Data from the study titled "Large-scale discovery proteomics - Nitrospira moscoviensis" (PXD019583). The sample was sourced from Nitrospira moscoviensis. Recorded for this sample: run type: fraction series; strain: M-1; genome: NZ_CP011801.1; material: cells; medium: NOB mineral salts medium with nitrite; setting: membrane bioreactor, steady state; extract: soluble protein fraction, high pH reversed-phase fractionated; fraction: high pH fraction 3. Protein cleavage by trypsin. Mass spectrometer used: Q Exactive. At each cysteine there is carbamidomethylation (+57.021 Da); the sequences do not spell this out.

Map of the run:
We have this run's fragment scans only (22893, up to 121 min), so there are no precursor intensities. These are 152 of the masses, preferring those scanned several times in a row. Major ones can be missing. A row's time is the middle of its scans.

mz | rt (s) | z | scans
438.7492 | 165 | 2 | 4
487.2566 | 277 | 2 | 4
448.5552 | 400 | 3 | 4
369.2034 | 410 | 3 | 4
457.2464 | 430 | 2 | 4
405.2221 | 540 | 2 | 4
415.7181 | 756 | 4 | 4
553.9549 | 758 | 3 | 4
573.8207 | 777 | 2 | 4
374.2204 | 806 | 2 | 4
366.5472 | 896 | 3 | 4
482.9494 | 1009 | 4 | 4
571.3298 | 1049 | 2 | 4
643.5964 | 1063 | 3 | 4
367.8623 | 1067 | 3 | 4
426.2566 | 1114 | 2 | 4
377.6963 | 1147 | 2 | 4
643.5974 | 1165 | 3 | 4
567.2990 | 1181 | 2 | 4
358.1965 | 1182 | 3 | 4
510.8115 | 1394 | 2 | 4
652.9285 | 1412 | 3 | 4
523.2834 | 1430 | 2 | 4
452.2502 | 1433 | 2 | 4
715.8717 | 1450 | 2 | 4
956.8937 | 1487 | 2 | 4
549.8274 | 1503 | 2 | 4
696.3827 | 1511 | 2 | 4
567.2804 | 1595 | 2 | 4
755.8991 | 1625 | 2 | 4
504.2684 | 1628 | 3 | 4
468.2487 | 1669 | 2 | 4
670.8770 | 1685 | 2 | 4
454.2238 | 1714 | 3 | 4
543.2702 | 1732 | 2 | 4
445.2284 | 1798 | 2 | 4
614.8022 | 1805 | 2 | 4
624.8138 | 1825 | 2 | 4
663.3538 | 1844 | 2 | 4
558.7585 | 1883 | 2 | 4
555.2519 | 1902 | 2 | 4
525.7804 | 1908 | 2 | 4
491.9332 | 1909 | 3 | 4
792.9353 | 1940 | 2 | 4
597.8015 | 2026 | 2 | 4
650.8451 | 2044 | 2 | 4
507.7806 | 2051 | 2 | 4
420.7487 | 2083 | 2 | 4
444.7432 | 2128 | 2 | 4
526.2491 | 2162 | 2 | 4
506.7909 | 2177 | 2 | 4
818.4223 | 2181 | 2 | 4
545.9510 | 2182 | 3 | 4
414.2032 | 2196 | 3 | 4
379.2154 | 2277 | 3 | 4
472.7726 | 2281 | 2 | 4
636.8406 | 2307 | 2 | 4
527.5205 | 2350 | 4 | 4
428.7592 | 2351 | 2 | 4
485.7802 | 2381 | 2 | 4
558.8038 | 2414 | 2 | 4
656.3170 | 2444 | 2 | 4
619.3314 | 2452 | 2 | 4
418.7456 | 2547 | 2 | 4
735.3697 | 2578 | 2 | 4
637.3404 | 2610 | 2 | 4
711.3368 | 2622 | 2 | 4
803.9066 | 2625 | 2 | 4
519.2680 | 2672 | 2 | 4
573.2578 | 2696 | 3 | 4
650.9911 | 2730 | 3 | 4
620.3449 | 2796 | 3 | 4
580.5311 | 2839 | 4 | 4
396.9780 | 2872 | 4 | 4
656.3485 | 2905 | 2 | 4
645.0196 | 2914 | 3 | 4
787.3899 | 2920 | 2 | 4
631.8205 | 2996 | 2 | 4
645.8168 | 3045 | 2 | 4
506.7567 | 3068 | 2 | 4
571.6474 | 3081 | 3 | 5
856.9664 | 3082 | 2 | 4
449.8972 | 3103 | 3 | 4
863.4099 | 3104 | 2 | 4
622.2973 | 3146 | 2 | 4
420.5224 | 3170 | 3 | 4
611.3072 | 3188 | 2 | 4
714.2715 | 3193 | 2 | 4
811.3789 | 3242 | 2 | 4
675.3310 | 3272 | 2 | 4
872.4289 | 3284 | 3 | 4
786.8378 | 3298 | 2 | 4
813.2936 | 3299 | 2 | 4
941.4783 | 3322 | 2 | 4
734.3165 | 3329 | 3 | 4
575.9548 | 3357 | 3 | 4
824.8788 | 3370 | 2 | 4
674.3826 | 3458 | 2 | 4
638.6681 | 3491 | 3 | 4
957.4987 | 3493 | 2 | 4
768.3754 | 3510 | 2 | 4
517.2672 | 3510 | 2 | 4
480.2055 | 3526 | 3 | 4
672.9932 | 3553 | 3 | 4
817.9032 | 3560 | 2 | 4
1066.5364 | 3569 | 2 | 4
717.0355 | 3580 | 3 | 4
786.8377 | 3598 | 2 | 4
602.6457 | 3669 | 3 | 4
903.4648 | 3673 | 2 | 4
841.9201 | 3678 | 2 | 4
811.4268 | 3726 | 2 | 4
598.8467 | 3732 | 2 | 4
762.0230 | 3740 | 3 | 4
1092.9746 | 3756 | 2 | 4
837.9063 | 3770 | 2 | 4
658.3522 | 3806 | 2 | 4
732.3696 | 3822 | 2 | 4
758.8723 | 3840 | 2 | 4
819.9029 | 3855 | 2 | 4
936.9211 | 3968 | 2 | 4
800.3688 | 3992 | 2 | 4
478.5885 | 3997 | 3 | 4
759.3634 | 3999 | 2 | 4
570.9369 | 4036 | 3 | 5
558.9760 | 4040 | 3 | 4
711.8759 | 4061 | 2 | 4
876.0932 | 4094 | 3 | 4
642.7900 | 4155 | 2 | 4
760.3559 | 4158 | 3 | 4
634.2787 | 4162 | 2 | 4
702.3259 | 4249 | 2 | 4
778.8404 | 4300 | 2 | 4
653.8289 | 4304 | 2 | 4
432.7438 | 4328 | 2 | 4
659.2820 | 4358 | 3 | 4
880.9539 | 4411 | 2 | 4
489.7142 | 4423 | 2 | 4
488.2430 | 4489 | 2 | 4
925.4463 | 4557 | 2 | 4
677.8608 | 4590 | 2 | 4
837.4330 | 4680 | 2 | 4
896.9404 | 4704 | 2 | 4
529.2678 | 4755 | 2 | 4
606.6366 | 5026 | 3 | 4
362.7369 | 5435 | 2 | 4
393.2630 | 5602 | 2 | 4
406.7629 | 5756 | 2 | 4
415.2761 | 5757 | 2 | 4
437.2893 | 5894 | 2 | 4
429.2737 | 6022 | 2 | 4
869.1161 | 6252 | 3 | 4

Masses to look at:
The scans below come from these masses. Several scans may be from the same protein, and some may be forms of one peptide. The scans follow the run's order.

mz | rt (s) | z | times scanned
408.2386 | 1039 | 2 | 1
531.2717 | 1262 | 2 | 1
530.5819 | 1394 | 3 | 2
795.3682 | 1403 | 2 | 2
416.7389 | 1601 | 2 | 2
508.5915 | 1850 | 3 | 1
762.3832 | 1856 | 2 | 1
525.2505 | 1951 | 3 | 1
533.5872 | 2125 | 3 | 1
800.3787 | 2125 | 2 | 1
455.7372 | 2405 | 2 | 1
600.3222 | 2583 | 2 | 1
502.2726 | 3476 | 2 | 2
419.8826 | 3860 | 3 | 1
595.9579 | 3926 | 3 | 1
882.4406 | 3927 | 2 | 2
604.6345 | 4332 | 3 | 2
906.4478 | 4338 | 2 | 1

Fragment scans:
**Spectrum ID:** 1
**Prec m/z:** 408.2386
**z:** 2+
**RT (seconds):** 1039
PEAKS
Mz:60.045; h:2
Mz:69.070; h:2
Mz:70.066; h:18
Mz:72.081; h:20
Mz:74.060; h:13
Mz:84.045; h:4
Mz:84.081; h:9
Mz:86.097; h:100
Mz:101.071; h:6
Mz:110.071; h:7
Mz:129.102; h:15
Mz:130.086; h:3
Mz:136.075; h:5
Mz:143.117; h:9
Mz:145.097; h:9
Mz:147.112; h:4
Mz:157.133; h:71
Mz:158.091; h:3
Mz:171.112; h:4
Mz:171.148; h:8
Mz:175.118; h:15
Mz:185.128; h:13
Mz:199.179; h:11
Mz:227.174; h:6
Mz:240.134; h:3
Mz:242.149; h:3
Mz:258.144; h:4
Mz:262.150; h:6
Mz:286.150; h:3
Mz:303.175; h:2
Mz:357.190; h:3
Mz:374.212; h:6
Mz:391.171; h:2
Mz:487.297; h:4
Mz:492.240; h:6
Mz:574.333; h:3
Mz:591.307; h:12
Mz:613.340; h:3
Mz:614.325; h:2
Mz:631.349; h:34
Top candidate: AIGSLAQR (prob. 99%)
Assigned peaks: 86.097 immonium L/I; 157.133 a2+; 631.349 y6+; 175.118 y1+; 185.128 b2+; 143.117 int IG-CO; 101.071 immonium Q; 374.212 y3+; 84.045 immonium Q-NH3; 258.144 int IGS; 487.297 y4+; 171.112 int IG; 158.091 y1-NH3+; 240.134 int IGS-H2O; 574.333 y5+; 613.340 y6-H2O+; 357.190 y3-NH3+; 242.149 b3+; 286.150 y2-NH3+; 60.045 immonium S; 303.175 y2+; 614.325 y6-NH3+

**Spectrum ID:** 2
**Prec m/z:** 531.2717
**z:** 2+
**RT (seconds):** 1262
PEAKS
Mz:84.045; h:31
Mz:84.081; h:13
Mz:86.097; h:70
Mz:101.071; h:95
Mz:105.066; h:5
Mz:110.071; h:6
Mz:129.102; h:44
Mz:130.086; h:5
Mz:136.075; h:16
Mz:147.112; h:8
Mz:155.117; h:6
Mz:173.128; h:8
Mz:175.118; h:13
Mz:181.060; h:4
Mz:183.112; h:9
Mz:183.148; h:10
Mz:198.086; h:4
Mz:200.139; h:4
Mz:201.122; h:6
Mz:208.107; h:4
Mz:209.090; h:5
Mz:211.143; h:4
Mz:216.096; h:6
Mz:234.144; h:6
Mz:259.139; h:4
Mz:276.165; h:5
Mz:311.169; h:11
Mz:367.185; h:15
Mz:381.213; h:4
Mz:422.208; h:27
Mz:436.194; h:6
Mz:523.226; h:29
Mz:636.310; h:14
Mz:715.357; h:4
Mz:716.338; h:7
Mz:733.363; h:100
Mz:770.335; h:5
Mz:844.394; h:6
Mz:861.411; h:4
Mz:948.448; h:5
Top candidate: LSQPISCTR (prob. 99%)
Assigned peaks: 733.363 y6+; 101.071 immonium Q; 86.097 immonium L/I; 84.045 immonium Q-NH3; 523.226 y4+; 422.208 y7-H2O++; 367.185 y6++; 636.310 y5+; 175.118 y1+; 311.169 b3-H2O+; 183.148 int PI-CO; 183.112 b2-H2O+; 173.128 a2+; 716.338 y6-NH3+; 844.394 y7-NH3+; 216.096 int SQ; 436.194 y3+; 201.122 b2+; 948.448 y8+; 276.165 y2+; 211.143 int PI; 198.086 int SQ-H2O; 715.357 y6-H2O+; 259.139 y2-NH3+

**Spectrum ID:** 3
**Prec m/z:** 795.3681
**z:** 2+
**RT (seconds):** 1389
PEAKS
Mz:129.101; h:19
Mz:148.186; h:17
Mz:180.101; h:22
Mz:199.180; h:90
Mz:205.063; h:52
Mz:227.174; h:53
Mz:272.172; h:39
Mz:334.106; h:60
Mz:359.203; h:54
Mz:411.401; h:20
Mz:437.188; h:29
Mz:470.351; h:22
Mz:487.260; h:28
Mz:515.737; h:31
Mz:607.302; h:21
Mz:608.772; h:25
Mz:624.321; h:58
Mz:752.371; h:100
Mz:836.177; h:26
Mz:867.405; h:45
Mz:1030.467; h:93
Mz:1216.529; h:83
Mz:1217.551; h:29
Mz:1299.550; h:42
Top candidate: IIM[+15.9949]GEYDGAHQSPR (prob. 99%)
Assigned peaks: 752.371 y7+; 1030.467 y9+; 199.180 a2+; 1216.529 y11+; 334.106 int M[+15.9949]GE; 624.321 y5+; 359.203 y3+; 227.174 b2+; 205.063 int M[+15.9949]G; 867.405 y8+; 272.172 y2+; 515.737 y9++; 487.260 y4+; 608.772 y11++

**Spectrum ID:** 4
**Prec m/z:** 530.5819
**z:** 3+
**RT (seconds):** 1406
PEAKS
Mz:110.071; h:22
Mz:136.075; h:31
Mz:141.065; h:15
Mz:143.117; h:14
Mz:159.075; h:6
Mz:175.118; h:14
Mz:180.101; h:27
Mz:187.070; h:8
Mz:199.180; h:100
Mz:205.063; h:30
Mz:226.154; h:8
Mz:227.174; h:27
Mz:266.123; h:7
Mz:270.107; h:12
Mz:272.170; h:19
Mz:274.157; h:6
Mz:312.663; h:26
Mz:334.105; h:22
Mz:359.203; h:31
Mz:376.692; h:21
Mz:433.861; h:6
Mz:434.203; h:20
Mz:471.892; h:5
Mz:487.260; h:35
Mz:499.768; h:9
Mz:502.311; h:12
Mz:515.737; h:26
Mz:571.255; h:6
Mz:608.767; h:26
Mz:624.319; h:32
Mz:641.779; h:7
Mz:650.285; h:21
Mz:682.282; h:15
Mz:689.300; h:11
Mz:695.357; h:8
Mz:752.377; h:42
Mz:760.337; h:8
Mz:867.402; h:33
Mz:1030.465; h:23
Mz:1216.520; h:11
The same neutral mass as scan 3, at another charge and at about the same time. Recurring here: that scan's y4+, y5+, y7+, y8+, y9+, y9++, y11+ and y11++.
Top candidate: IIM[+15.9949]GEYDGAHQSPR (prob. 99%)
Assigned peaks: 199.180 a2+; 752.377 y7+; 487.260 y4+; 867.402 y8+; 624.319 y5+; 136.075 immonium Y; 359.203 y3+; 205.063 int M[+15.9949]G; 227.174 b2+; 515.737 y9++; 312.663 y5++; 608.767 y11++; 1030.465 y9+; 334.105 int M[+15.9949]GE; 110.071 immonium H; 650.285 y12-CH4SO++; 376.692 y7++; 434.203 y8++; 272.170 y2+; 682.282 y12++; 175.118 y1+; 1216.520 y11+; 695.357 y6+; 187.070 int GE; 266.123 int HQ; 571.255 y10-H2O++; 159.075 int GE-CO

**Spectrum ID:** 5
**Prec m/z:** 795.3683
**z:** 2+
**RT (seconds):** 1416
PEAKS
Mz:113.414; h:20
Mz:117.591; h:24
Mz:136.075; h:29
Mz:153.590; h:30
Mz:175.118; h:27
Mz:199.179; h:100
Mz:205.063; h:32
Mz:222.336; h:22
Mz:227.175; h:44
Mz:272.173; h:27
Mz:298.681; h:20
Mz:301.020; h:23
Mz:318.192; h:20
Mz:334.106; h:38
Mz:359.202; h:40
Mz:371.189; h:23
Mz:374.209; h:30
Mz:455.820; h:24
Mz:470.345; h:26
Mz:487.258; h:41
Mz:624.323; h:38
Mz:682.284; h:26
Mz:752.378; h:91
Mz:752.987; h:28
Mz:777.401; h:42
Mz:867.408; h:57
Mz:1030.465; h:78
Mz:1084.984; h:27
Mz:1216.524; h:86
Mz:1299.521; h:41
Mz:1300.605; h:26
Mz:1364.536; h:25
The same precursor as scan 3 and at about the same time. The peaks in common include that scan's y2+, y3+, y4+, y5+, y7+, y8+, y9+ and y11+.
Top candidate: IIM[+15.9949]GEYDGAHQSPR (prob. 99%)
Assigned peaks: 199.179 a2+; 752.378 y7+; 1216.524 y11+; 1030.465 y9+; 867.408 y8+; 227.175 b2+; 487.258 y4+; 359.202 y3+; 334.106 int M[+15.9949]GE; 624.323 y5+; 205.063 int M[+15.9949]G; 374.209 b3+; 136.075 immonium Y; 272.173 y2+; 175.118 y1+; 682.284 y12++

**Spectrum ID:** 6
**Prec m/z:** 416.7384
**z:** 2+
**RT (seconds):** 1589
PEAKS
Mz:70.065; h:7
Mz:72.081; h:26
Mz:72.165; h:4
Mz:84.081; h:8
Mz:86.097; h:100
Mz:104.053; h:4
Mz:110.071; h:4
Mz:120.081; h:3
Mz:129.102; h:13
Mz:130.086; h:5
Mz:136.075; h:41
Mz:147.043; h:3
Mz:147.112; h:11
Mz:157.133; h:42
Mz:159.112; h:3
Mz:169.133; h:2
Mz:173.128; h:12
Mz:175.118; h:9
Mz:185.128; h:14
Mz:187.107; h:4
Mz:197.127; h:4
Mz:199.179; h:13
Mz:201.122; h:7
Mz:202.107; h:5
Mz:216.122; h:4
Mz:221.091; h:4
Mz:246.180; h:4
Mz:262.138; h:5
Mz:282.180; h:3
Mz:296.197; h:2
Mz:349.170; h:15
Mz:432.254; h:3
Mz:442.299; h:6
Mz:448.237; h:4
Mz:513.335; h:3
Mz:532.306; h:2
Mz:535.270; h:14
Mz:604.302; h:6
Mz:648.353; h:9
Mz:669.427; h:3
Top candidate: ALISVSDK (prob. 90%)
Assigned peaks: 86.097 immonium L/I; 157.133 a2+; 72.081 immonium V; 349.170 y3+; 535.270 y5+; 185.128 b2+; 129.102 y1-H2O+; 173.128 int IS-CO; 147.112 y1+; 648.353 y6+; 84.081 immonium K-NH3; 201.122 int IS; 262.138 y2+; 130.086 y1-NH3+; 448.237 y4+; 187.107 int SV; 159.112 int SV-CO

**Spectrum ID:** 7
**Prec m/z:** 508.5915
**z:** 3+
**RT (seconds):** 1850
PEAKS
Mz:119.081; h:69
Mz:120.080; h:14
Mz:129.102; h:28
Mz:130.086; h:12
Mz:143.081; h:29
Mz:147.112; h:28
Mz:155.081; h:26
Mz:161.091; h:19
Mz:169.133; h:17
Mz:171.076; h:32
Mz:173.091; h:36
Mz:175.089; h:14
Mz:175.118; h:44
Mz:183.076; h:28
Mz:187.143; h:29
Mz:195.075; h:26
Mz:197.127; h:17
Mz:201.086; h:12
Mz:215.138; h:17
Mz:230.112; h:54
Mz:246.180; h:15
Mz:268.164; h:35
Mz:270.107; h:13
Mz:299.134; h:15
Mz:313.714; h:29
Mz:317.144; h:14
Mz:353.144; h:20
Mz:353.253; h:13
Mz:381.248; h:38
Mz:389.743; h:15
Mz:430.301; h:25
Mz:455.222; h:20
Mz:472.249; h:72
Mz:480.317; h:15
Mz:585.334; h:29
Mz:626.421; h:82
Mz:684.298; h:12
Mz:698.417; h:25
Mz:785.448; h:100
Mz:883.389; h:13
Top candidate: TLCEQYALGQGKR (prob. 60%); else something unlisted (prob. 40%)
Assigned peaks: 175.118 y1+; 187.143 a2+; 197.127 b2-H2O+; 215.138 b2+
Probably mixed in: TQSLLPAER, charge 2, m/z 507.78; its peaks: 230.112 b2+; 317.144 b3+; 472.249 y4+; 585.334 y5+; 698.417 y6+; 785.448 y7+

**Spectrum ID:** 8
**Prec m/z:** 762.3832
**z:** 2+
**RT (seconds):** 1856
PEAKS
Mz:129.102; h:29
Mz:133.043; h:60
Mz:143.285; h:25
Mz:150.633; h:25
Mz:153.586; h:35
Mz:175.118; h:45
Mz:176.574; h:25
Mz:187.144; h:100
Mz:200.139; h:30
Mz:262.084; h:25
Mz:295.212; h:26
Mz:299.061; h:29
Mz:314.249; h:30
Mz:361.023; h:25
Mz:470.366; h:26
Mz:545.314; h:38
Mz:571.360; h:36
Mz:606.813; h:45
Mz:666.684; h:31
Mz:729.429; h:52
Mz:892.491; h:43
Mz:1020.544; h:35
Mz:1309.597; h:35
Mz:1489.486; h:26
Top candidate: TLCEQYALGQGKR (prob. 90%)
Assigned peaks: 187.144 a2+; 133.043 immonium C(cam); 729.429 y7+; 175.118 y1+; 892.491 y8+; 545.314 y5+; 1309.597 y11+; 1020.544 y9+

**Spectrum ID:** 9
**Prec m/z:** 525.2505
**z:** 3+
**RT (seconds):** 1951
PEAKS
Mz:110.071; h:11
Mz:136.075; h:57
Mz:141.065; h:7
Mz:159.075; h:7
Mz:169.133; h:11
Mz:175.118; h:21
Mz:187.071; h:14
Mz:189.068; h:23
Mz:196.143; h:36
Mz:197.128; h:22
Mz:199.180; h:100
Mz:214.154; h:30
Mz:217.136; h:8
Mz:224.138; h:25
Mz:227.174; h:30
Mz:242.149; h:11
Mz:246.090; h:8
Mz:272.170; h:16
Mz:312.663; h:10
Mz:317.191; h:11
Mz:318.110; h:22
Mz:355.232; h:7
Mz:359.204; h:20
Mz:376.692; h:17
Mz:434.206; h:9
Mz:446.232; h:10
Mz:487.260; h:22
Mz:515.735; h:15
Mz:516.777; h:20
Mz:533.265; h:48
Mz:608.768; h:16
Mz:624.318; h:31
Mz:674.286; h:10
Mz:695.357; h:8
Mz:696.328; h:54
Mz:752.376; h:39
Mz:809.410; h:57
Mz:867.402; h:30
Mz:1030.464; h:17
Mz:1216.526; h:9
Compared with scan 3, this peptide measures about 15.99 Da lighter. The peaks in common include that scan's y4+, y5+, y7+, y8+, y9+, y9++, y11+ and y11++.
Top candidate: IIMGEYDGAHQSPR (prob. 99%)
Assigned peaks: 199.180 a2+; 136.075 immonium Y; 752.376 y7+; 624.318 y5+; 227.174 b2+; 867.402 y8+; 189.068 int MG; 487.260 y4+; 318.110 int MGE; 175.118 y1+; 359.204 y3+; 1030.464 y9+; 376.692 y7++; 608.768 y11++; 272.170 y2+; 515.735 y9++; 187.071 int GE; 110.071 immonium H; 312.663 y5++; 674.286 y12++; 434.206 y8++; 1216.526 y11+; 695.357 y6+; 159.075 int GE-CO
Probably mixed in: QLLYSEAAR, charge 2, m/z 525.78; its peaks: 242.149 b2+; 317.191 y3+; 355.232 b3+; 446.232 y4+; 533.265 y5+; 696.328 y6+; 809.410 y7+

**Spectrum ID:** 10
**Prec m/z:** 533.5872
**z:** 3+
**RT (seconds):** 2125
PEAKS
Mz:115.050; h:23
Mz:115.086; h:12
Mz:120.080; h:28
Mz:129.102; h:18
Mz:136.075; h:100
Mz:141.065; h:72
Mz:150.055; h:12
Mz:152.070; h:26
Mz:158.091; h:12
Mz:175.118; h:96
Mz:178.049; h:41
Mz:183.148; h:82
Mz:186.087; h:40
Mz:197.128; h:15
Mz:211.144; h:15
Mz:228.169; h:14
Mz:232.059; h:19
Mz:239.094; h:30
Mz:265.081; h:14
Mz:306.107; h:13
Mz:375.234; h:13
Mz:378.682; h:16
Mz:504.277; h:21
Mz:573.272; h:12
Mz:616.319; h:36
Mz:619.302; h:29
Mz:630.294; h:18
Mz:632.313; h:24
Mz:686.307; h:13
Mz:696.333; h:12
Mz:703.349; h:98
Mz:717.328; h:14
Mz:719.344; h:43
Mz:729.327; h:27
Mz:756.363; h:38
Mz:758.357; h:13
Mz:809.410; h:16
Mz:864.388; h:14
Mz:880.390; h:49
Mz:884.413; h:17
Top candidate: PIENNFQHDELSR (prob. 99%)
Assigned peaks: 175.118 y1+; 183.148 a2+; 756.363 y6+; 619.302 y5+; 120.080 immonium F; 504.277 y4+; 630.294 y10++; 884.413 y7+; 378.682 y6++; 211.144 b2+; 686.307 y11-NH3++; 375.234 y3+; 158.091 y1-NH3+; 573.272 y9++

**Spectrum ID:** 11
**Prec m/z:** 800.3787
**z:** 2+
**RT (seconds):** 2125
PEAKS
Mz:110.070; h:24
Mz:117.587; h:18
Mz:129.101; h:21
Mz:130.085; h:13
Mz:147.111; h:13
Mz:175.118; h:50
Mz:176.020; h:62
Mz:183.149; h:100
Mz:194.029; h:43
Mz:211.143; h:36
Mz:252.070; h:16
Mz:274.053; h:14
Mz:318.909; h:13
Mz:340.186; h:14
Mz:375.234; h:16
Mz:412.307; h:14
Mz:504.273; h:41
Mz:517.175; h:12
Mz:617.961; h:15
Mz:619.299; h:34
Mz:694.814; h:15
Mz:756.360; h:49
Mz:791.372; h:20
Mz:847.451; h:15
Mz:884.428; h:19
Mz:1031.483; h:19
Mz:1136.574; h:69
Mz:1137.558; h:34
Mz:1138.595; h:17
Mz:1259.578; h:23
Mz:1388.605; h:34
Top candidate: PIENNFQHDELSR selected as M+1 (prob. 99%)
Assigned peaks: 183.149 a2+; 175.118 y1+; 756.360 y6+; 504.273 y4+; 211.143 b2+; 619.299 y5+; 1388.605 y11+; 110.070 immonium H; 1259.578 y10+; 791.372 p-NH3++; 1031.483 y8+; 884.428 y7+; 375.234 y3+; 694.814 y11++; 340.186 b3+

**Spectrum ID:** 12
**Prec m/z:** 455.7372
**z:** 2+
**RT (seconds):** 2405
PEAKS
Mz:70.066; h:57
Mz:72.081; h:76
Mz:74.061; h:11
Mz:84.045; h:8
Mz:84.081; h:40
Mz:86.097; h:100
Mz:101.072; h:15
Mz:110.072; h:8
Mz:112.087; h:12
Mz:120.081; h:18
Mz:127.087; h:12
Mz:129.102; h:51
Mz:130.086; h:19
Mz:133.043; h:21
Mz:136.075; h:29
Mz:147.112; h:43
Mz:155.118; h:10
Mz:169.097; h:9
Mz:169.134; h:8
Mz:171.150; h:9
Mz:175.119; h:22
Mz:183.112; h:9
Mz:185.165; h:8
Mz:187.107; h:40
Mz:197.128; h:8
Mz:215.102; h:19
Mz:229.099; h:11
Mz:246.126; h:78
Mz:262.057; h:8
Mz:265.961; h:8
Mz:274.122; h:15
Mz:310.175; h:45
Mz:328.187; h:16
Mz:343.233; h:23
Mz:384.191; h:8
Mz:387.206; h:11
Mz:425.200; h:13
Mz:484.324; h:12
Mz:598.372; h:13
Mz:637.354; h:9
Top candidate: CLLVDYK (prob. 98%)
Assigned peaks: 86.097 immonium L/I; 246.126 a2+; 72.081 immonium V; 129.102 y1-H2O+; 310.175 y2+; 147.112 y1+; 84.081 immonium K-NH3; 187.107 int VD-CO; 136.075 immonium Y; 133.043 a1+; 215.102 int VD; 130.086 y1-NH3+; 328.187 int LVD; 274.122 b2+; 425.200 y3+; 387.206 b3+; 637.354 y5+

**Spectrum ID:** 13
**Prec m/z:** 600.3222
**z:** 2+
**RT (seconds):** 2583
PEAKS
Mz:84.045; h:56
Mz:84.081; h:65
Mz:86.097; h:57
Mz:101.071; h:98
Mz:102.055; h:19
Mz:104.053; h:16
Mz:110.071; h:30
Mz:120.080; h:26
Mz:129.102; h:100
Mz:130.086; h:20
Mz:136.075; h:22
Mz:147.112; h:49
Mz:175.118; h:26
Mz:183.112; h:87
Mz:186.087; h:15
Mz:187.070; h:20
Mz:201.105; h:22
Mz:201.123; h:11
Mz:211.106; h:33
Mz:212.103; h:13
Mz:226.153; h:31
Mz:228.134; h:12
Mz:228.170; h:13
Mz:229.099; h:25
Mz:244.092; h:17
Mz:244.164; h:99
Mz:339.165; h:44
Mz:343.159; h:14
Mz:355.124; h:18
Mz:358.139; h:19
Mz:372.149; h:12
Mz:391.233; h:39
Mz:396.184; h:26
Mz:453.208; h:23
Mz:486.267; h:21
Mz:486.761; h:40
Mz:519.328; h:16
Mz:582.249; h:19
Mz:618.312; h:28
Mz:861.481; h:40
Top candidate: [-17.0265]-QVQGGEVKFPK (prob. 99%)
Assigned peaks: 129.102 y1-H2O+; 244.164 y2+; 101.071 immonium Q; 183.112 a2+; 84.081 immonium K-NH3; 84.045 a1+; 147.112 y1+; 339.165 b3+; 486.761 y9-NH3++; 861.481 y8+; 391.233 y3+; 211.106 b2+; 226.153 y2-H2O+; 396.184 b4+; 120.080 immonium F; 453.208 b5+; 486.267 y9-H2O++; 187.070 int GE; 130.086 y1-NH3+; 582.249 b6+; 102.055 immonium E; 244.092 int GGE; 519.328 y4+; 186.087 int QG; 343.159 int GGEV; 228.170 int VK; 228.134 int VQ; 372.149 int QGGE

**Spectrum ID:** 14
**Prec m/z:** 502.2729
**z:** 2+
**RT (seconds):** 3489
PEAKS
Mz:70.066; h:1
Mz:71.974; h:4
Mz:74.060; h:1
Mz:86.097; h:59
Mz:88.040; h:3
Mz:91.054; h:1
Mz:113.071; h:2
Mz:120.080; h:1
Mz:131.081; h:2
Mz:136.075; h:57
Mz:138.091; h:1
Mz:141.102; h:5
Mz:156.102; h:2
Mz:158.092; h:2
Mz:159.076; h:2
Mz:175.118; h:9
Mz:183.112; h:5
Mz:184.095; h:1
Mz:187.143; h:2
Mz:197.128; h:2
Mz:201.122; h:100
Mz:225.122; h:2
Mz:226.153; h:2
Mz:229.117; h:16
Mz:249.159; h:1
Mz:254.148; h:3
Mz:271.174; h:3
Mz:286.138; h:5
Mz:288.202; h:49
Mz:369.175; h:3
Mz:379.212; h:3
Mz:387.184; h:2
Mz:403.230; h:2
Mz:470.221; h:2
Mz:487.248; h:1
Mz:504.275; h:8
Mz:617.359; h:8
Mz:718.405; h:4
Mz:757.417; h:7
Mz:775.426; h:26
Top candidate: DLGTLTDLR (prob. 99%)
Assigned peaks: 201.122 a2+; 86.097 immonium L/I; 288.202 y2+; 775.426 y7+; 229.117 b2+; 175.118 y1+; 617.359 y5+; 504.275 y4+; 757.417 y7-H2O+; 286.138 b3+; 718.405 y6+; 88.040 a1+; 271.174 y2-NH3+; 379.212 y7-H2O++; 369.175 b4-H2O+; 403.230 y3+; 159.076 int GT; 131.081 int GT-CO; 158.092 y1-NH3+; 387.184 b4+; 74.060 immonium T; 487.248 y4-NH3+

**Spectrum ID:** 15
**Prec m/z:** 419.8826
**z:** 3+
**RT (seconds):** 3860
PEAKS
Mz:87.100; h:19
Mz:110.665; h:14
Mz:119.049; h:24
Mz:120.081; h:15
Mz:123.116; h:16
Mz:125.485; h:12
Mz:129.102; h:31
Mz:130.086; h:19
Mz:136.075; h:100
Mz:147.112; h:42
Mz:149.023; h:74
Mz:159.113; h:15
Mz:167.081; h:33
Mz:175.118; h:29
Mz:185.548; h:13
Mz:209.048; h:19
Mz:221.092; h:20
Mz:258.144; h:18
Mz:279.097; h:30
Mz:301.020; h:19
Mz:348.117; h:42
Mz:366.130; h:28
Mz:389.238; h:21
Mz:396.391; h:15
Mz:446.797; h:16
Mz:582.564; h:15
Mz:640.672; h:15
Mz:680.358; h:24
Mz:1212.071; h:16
Top candidate: YDSVIAGYLEK (prob. 99%)
Assigned peaks: 136.075 immonium Y; 147.112 y1+; 348.117 b3-H2O+; 129.102 y1-H2O+; 279.097 b2+; 366.130 b3+; 680.358 y6+; 389.238 y3+; 221.092 int GY; 130.086 y1-NH3+; 258.144 y2-H2O+

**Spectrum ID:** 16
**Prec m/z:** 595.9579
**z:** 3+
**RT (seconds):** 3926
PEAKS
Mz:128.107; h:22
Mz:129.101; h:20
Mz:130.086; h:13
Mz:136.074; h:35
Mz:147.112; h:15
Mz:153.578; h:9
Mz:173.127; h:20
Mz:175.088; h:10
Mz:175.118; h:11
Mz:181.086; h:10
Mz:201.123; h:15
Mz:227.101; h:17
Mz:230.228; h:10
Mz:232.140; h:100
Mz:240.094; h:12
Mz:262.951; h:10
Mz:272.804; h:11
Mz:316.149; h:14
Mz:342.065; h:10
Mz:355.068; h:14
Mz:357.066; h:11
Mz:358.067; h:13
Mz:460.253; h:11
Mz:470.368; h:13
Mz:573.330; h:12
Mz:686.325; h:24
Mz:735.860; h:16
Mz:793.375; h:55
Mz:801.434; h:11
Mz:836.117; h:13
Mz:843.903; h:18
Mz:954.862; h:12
Top candidate: VTDVAAYTGSPEILDGR with a sodium ion in place of a proton (+21.982 Da); the site is not settled (prob. 90%)
Assigned peaks: 232.140 y2+; 793.375 y15++; 136.074 immonium Y; 686.325 y13++; 173.127 a2+; 843.903 y16++; 735.860 y14++; 201.123 b2+; 316.149 b3+; 573.330 y5+; 460.253 y4+; 175.118 y1+

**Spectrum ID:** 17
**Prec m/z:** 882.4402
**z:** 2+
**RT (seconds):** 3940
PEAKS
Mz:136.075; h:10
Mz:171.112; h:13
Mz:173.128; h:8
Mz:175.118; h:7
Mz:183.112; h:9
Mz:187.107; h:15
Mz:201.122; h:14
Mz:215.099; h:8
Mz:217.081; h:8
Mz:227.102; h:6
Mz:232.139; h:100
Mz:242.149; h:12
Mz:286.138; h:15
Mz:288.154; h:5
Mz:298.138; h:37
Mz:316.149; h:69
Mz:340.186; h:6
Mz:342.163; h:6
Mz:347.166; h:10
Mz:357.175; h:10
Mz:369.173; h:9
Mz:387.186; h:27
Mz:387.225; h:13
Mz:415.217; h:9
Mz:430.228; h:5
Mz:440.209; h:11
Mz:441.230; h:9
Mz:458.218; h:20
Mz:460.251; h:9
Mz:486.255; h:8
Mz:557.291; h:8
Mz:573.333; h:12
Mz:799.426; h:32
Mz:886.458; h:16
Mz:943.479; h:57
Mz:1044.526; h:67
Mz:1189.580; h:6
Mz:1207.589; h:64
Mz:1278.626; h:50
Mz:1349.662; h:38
Against scan 16, the neutral mass is about 21.99 Da lighter. The peaks in common include scan 16's b2+, b3+, y1+, y2+, y4+ and y5+.
Top candidate: VTDVAAYTGSPEILDGR (prob. 99%)
Assigned peaks: 232.139 y2+; 316.149 b3+; 1044.526 y10+; 1207.589 y11+; 943.479 y9+; 1278.626 y12+; 1349.662 y13+; 298.138 b3-H2O+; 799.426 y7+; 387.186 int TDVA; 886.458 y8+; 286.138 int DVA; 201.122 b2+; 387.225 a4+; 171.112 int VA; 242.149 int VAA; 573.333 y5+; 347.166 y3+; 357.175 int DVAA; 136.075 immonium Y; 460.251 y4+; 415.217 b4+; 183.112 b2-H2O+; 557.291 b6+; 217.081 int TD; 173.128 a2+; 486.255 b5+; 175.118 y1+; 1189.580 y11-H2O+; 340.186 int PEI; 227.102 int PE; 288.154 a3+

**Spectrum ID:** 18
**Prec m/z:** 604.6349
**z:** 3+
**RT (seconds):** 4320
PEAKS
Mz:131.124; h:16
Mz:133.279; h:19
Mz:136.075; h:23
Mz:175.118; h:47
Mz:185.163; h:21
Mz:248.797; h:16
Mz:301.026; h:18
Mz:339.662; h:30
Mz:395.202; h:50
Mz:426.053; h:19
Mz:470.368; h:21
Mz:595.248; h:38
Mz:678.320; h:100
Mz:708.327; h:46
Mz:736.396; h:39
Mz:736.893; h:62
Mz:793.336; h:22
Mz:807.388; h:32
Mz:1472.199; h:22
Top candidate: NHEDVLVLVDPADYGR (prob. 90%)
Assigned peaks: 678.320 y6+; 395.202 y3+; 175.118 y1+; 708.327 b6+; 595.248 b5+; 807.388 b7+; 339.662 y6++; 136.075 immonium Y; 793.336 y7+

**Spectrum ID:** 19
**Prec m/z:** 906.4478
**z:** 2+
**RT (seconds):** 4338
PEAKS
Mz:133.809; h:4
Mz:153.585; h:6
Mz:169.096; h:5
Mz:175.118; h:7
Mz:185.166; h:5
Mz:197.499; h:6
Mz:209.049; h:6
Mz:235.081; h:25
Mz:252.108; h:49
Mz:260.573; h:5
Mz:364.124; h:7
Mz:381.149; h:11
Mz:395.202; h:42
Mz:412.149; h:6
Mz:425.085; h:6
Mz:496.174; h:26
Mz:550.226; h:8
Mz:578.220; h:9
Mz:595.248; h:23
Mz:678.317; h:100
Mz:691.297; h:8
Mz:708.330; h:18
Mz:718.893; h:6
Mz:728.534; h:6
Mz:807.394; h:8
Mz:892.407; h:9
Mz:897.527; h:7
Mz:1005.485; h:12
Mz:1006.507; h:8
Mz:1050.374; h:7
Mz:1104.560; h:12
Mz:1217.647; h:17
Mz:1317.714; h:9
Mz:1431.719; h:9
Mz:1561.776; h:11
The same neutral mass as scan 18, at another charge and at about the same time. Shared peaks include scan 18's b5+, b6+, b7+, y1+, y3+ and y6+.
Top candidate: NHEDVLVLVDPADYGR (prob. 99%)
Assigned peaks: 678.317 y6+; 252.108 b2+; 395.202 y3+; 496.174 b4+; 235.081 b2-NH3+; 595.248 b5+; 708.330 b6+; 1217.647 y11+; 1104.560 y10+; 1005.485 y9+; 381.149 b3+; 578.220 b5-NH3+; 892.407 y8+; 807.394 b7+; 691.297 b6-NH3+; 364.124 b3-NH3+; 175.118 y1+; 169.096 int PA

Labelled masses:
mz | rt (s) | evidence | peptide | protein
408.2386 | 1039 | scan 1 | AIGSLAQR | ddlB
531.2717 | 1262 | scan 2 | LSQPISCTR | Uncharacterized protein (A0A0K2GJ28)
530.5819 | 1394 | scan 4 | IIM[+15.9949]GEYDGAHQSPR | Putative Cytochrome c (A0A0K2G8B3)
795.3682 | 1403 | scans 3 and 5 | IIM[+15.9949]GEYDGAHQSPR | Putative Cytochrome c (A0A0K2G8B3)
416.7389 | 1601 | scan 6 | ALISVSDK | purH
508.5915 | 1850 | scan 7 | TLCEQYALGQGKR (uncertain) | Uncharacterized protein (A0A0K2GJ28), if the peptide is right
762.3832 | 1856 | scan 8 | TLCEQYALGQGKR | Uncharacterized protein (A0A0K2GJ28)
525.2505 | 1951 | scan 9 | IIMGEYDGAHQSPR | Putative Cytochrome c (A0A0K2G8B3)
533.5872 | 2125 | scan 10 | PIENNFQHDELSR | Uncharacterized protein (A0A0K2GJ28)
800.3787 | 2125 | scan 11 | PIENNFQHDELSR selected as M+1 | Uncharacterized protein (A0A0K2GJ28)
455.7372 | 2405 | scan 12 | CLLVDYK | Uncharacterized protein (A0A0K2GJ28)
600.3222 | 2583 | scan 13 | [-17.0265]-QVQGGEVKFPK | purH
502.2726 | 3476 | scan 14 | DLGTLTDLR | purH
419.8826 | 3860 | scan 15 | YDSVIAGYLEK | purH
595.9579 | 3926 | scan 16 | VTDVAAYTGSPEILDGR + a sodium ion in place of a proton (+21.982 Da) (site open) | purH
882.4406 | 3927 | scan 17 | VTDVAAYTGSPEILDGR | purH
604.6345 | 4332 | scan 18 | NHEDVLVLVDPADYGR | purH
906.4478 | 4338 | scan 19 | NHEDVLVLVDPADYGR | purH

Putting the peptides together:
- Scans 2, 8, 10, 11 and 12: 4 peptides of Uncharacterized protein (NITMOv2_4505, A0A0K2GJ28). These scans cover residues 2-14, 151-159, 184-196 and 377-383 of its 421 residues. Scan 7 may belong here too.
- Scans 6, 13, 14, 15, 16, 17, 18 and 19: 6 peptides of Bifunctional purine biosynthesis protein PurH (purH, A0A0K2GBZ2). These scans cover residues 7-14, 48-64, 139-154, 183-204 and 382-390 of its 517 residues.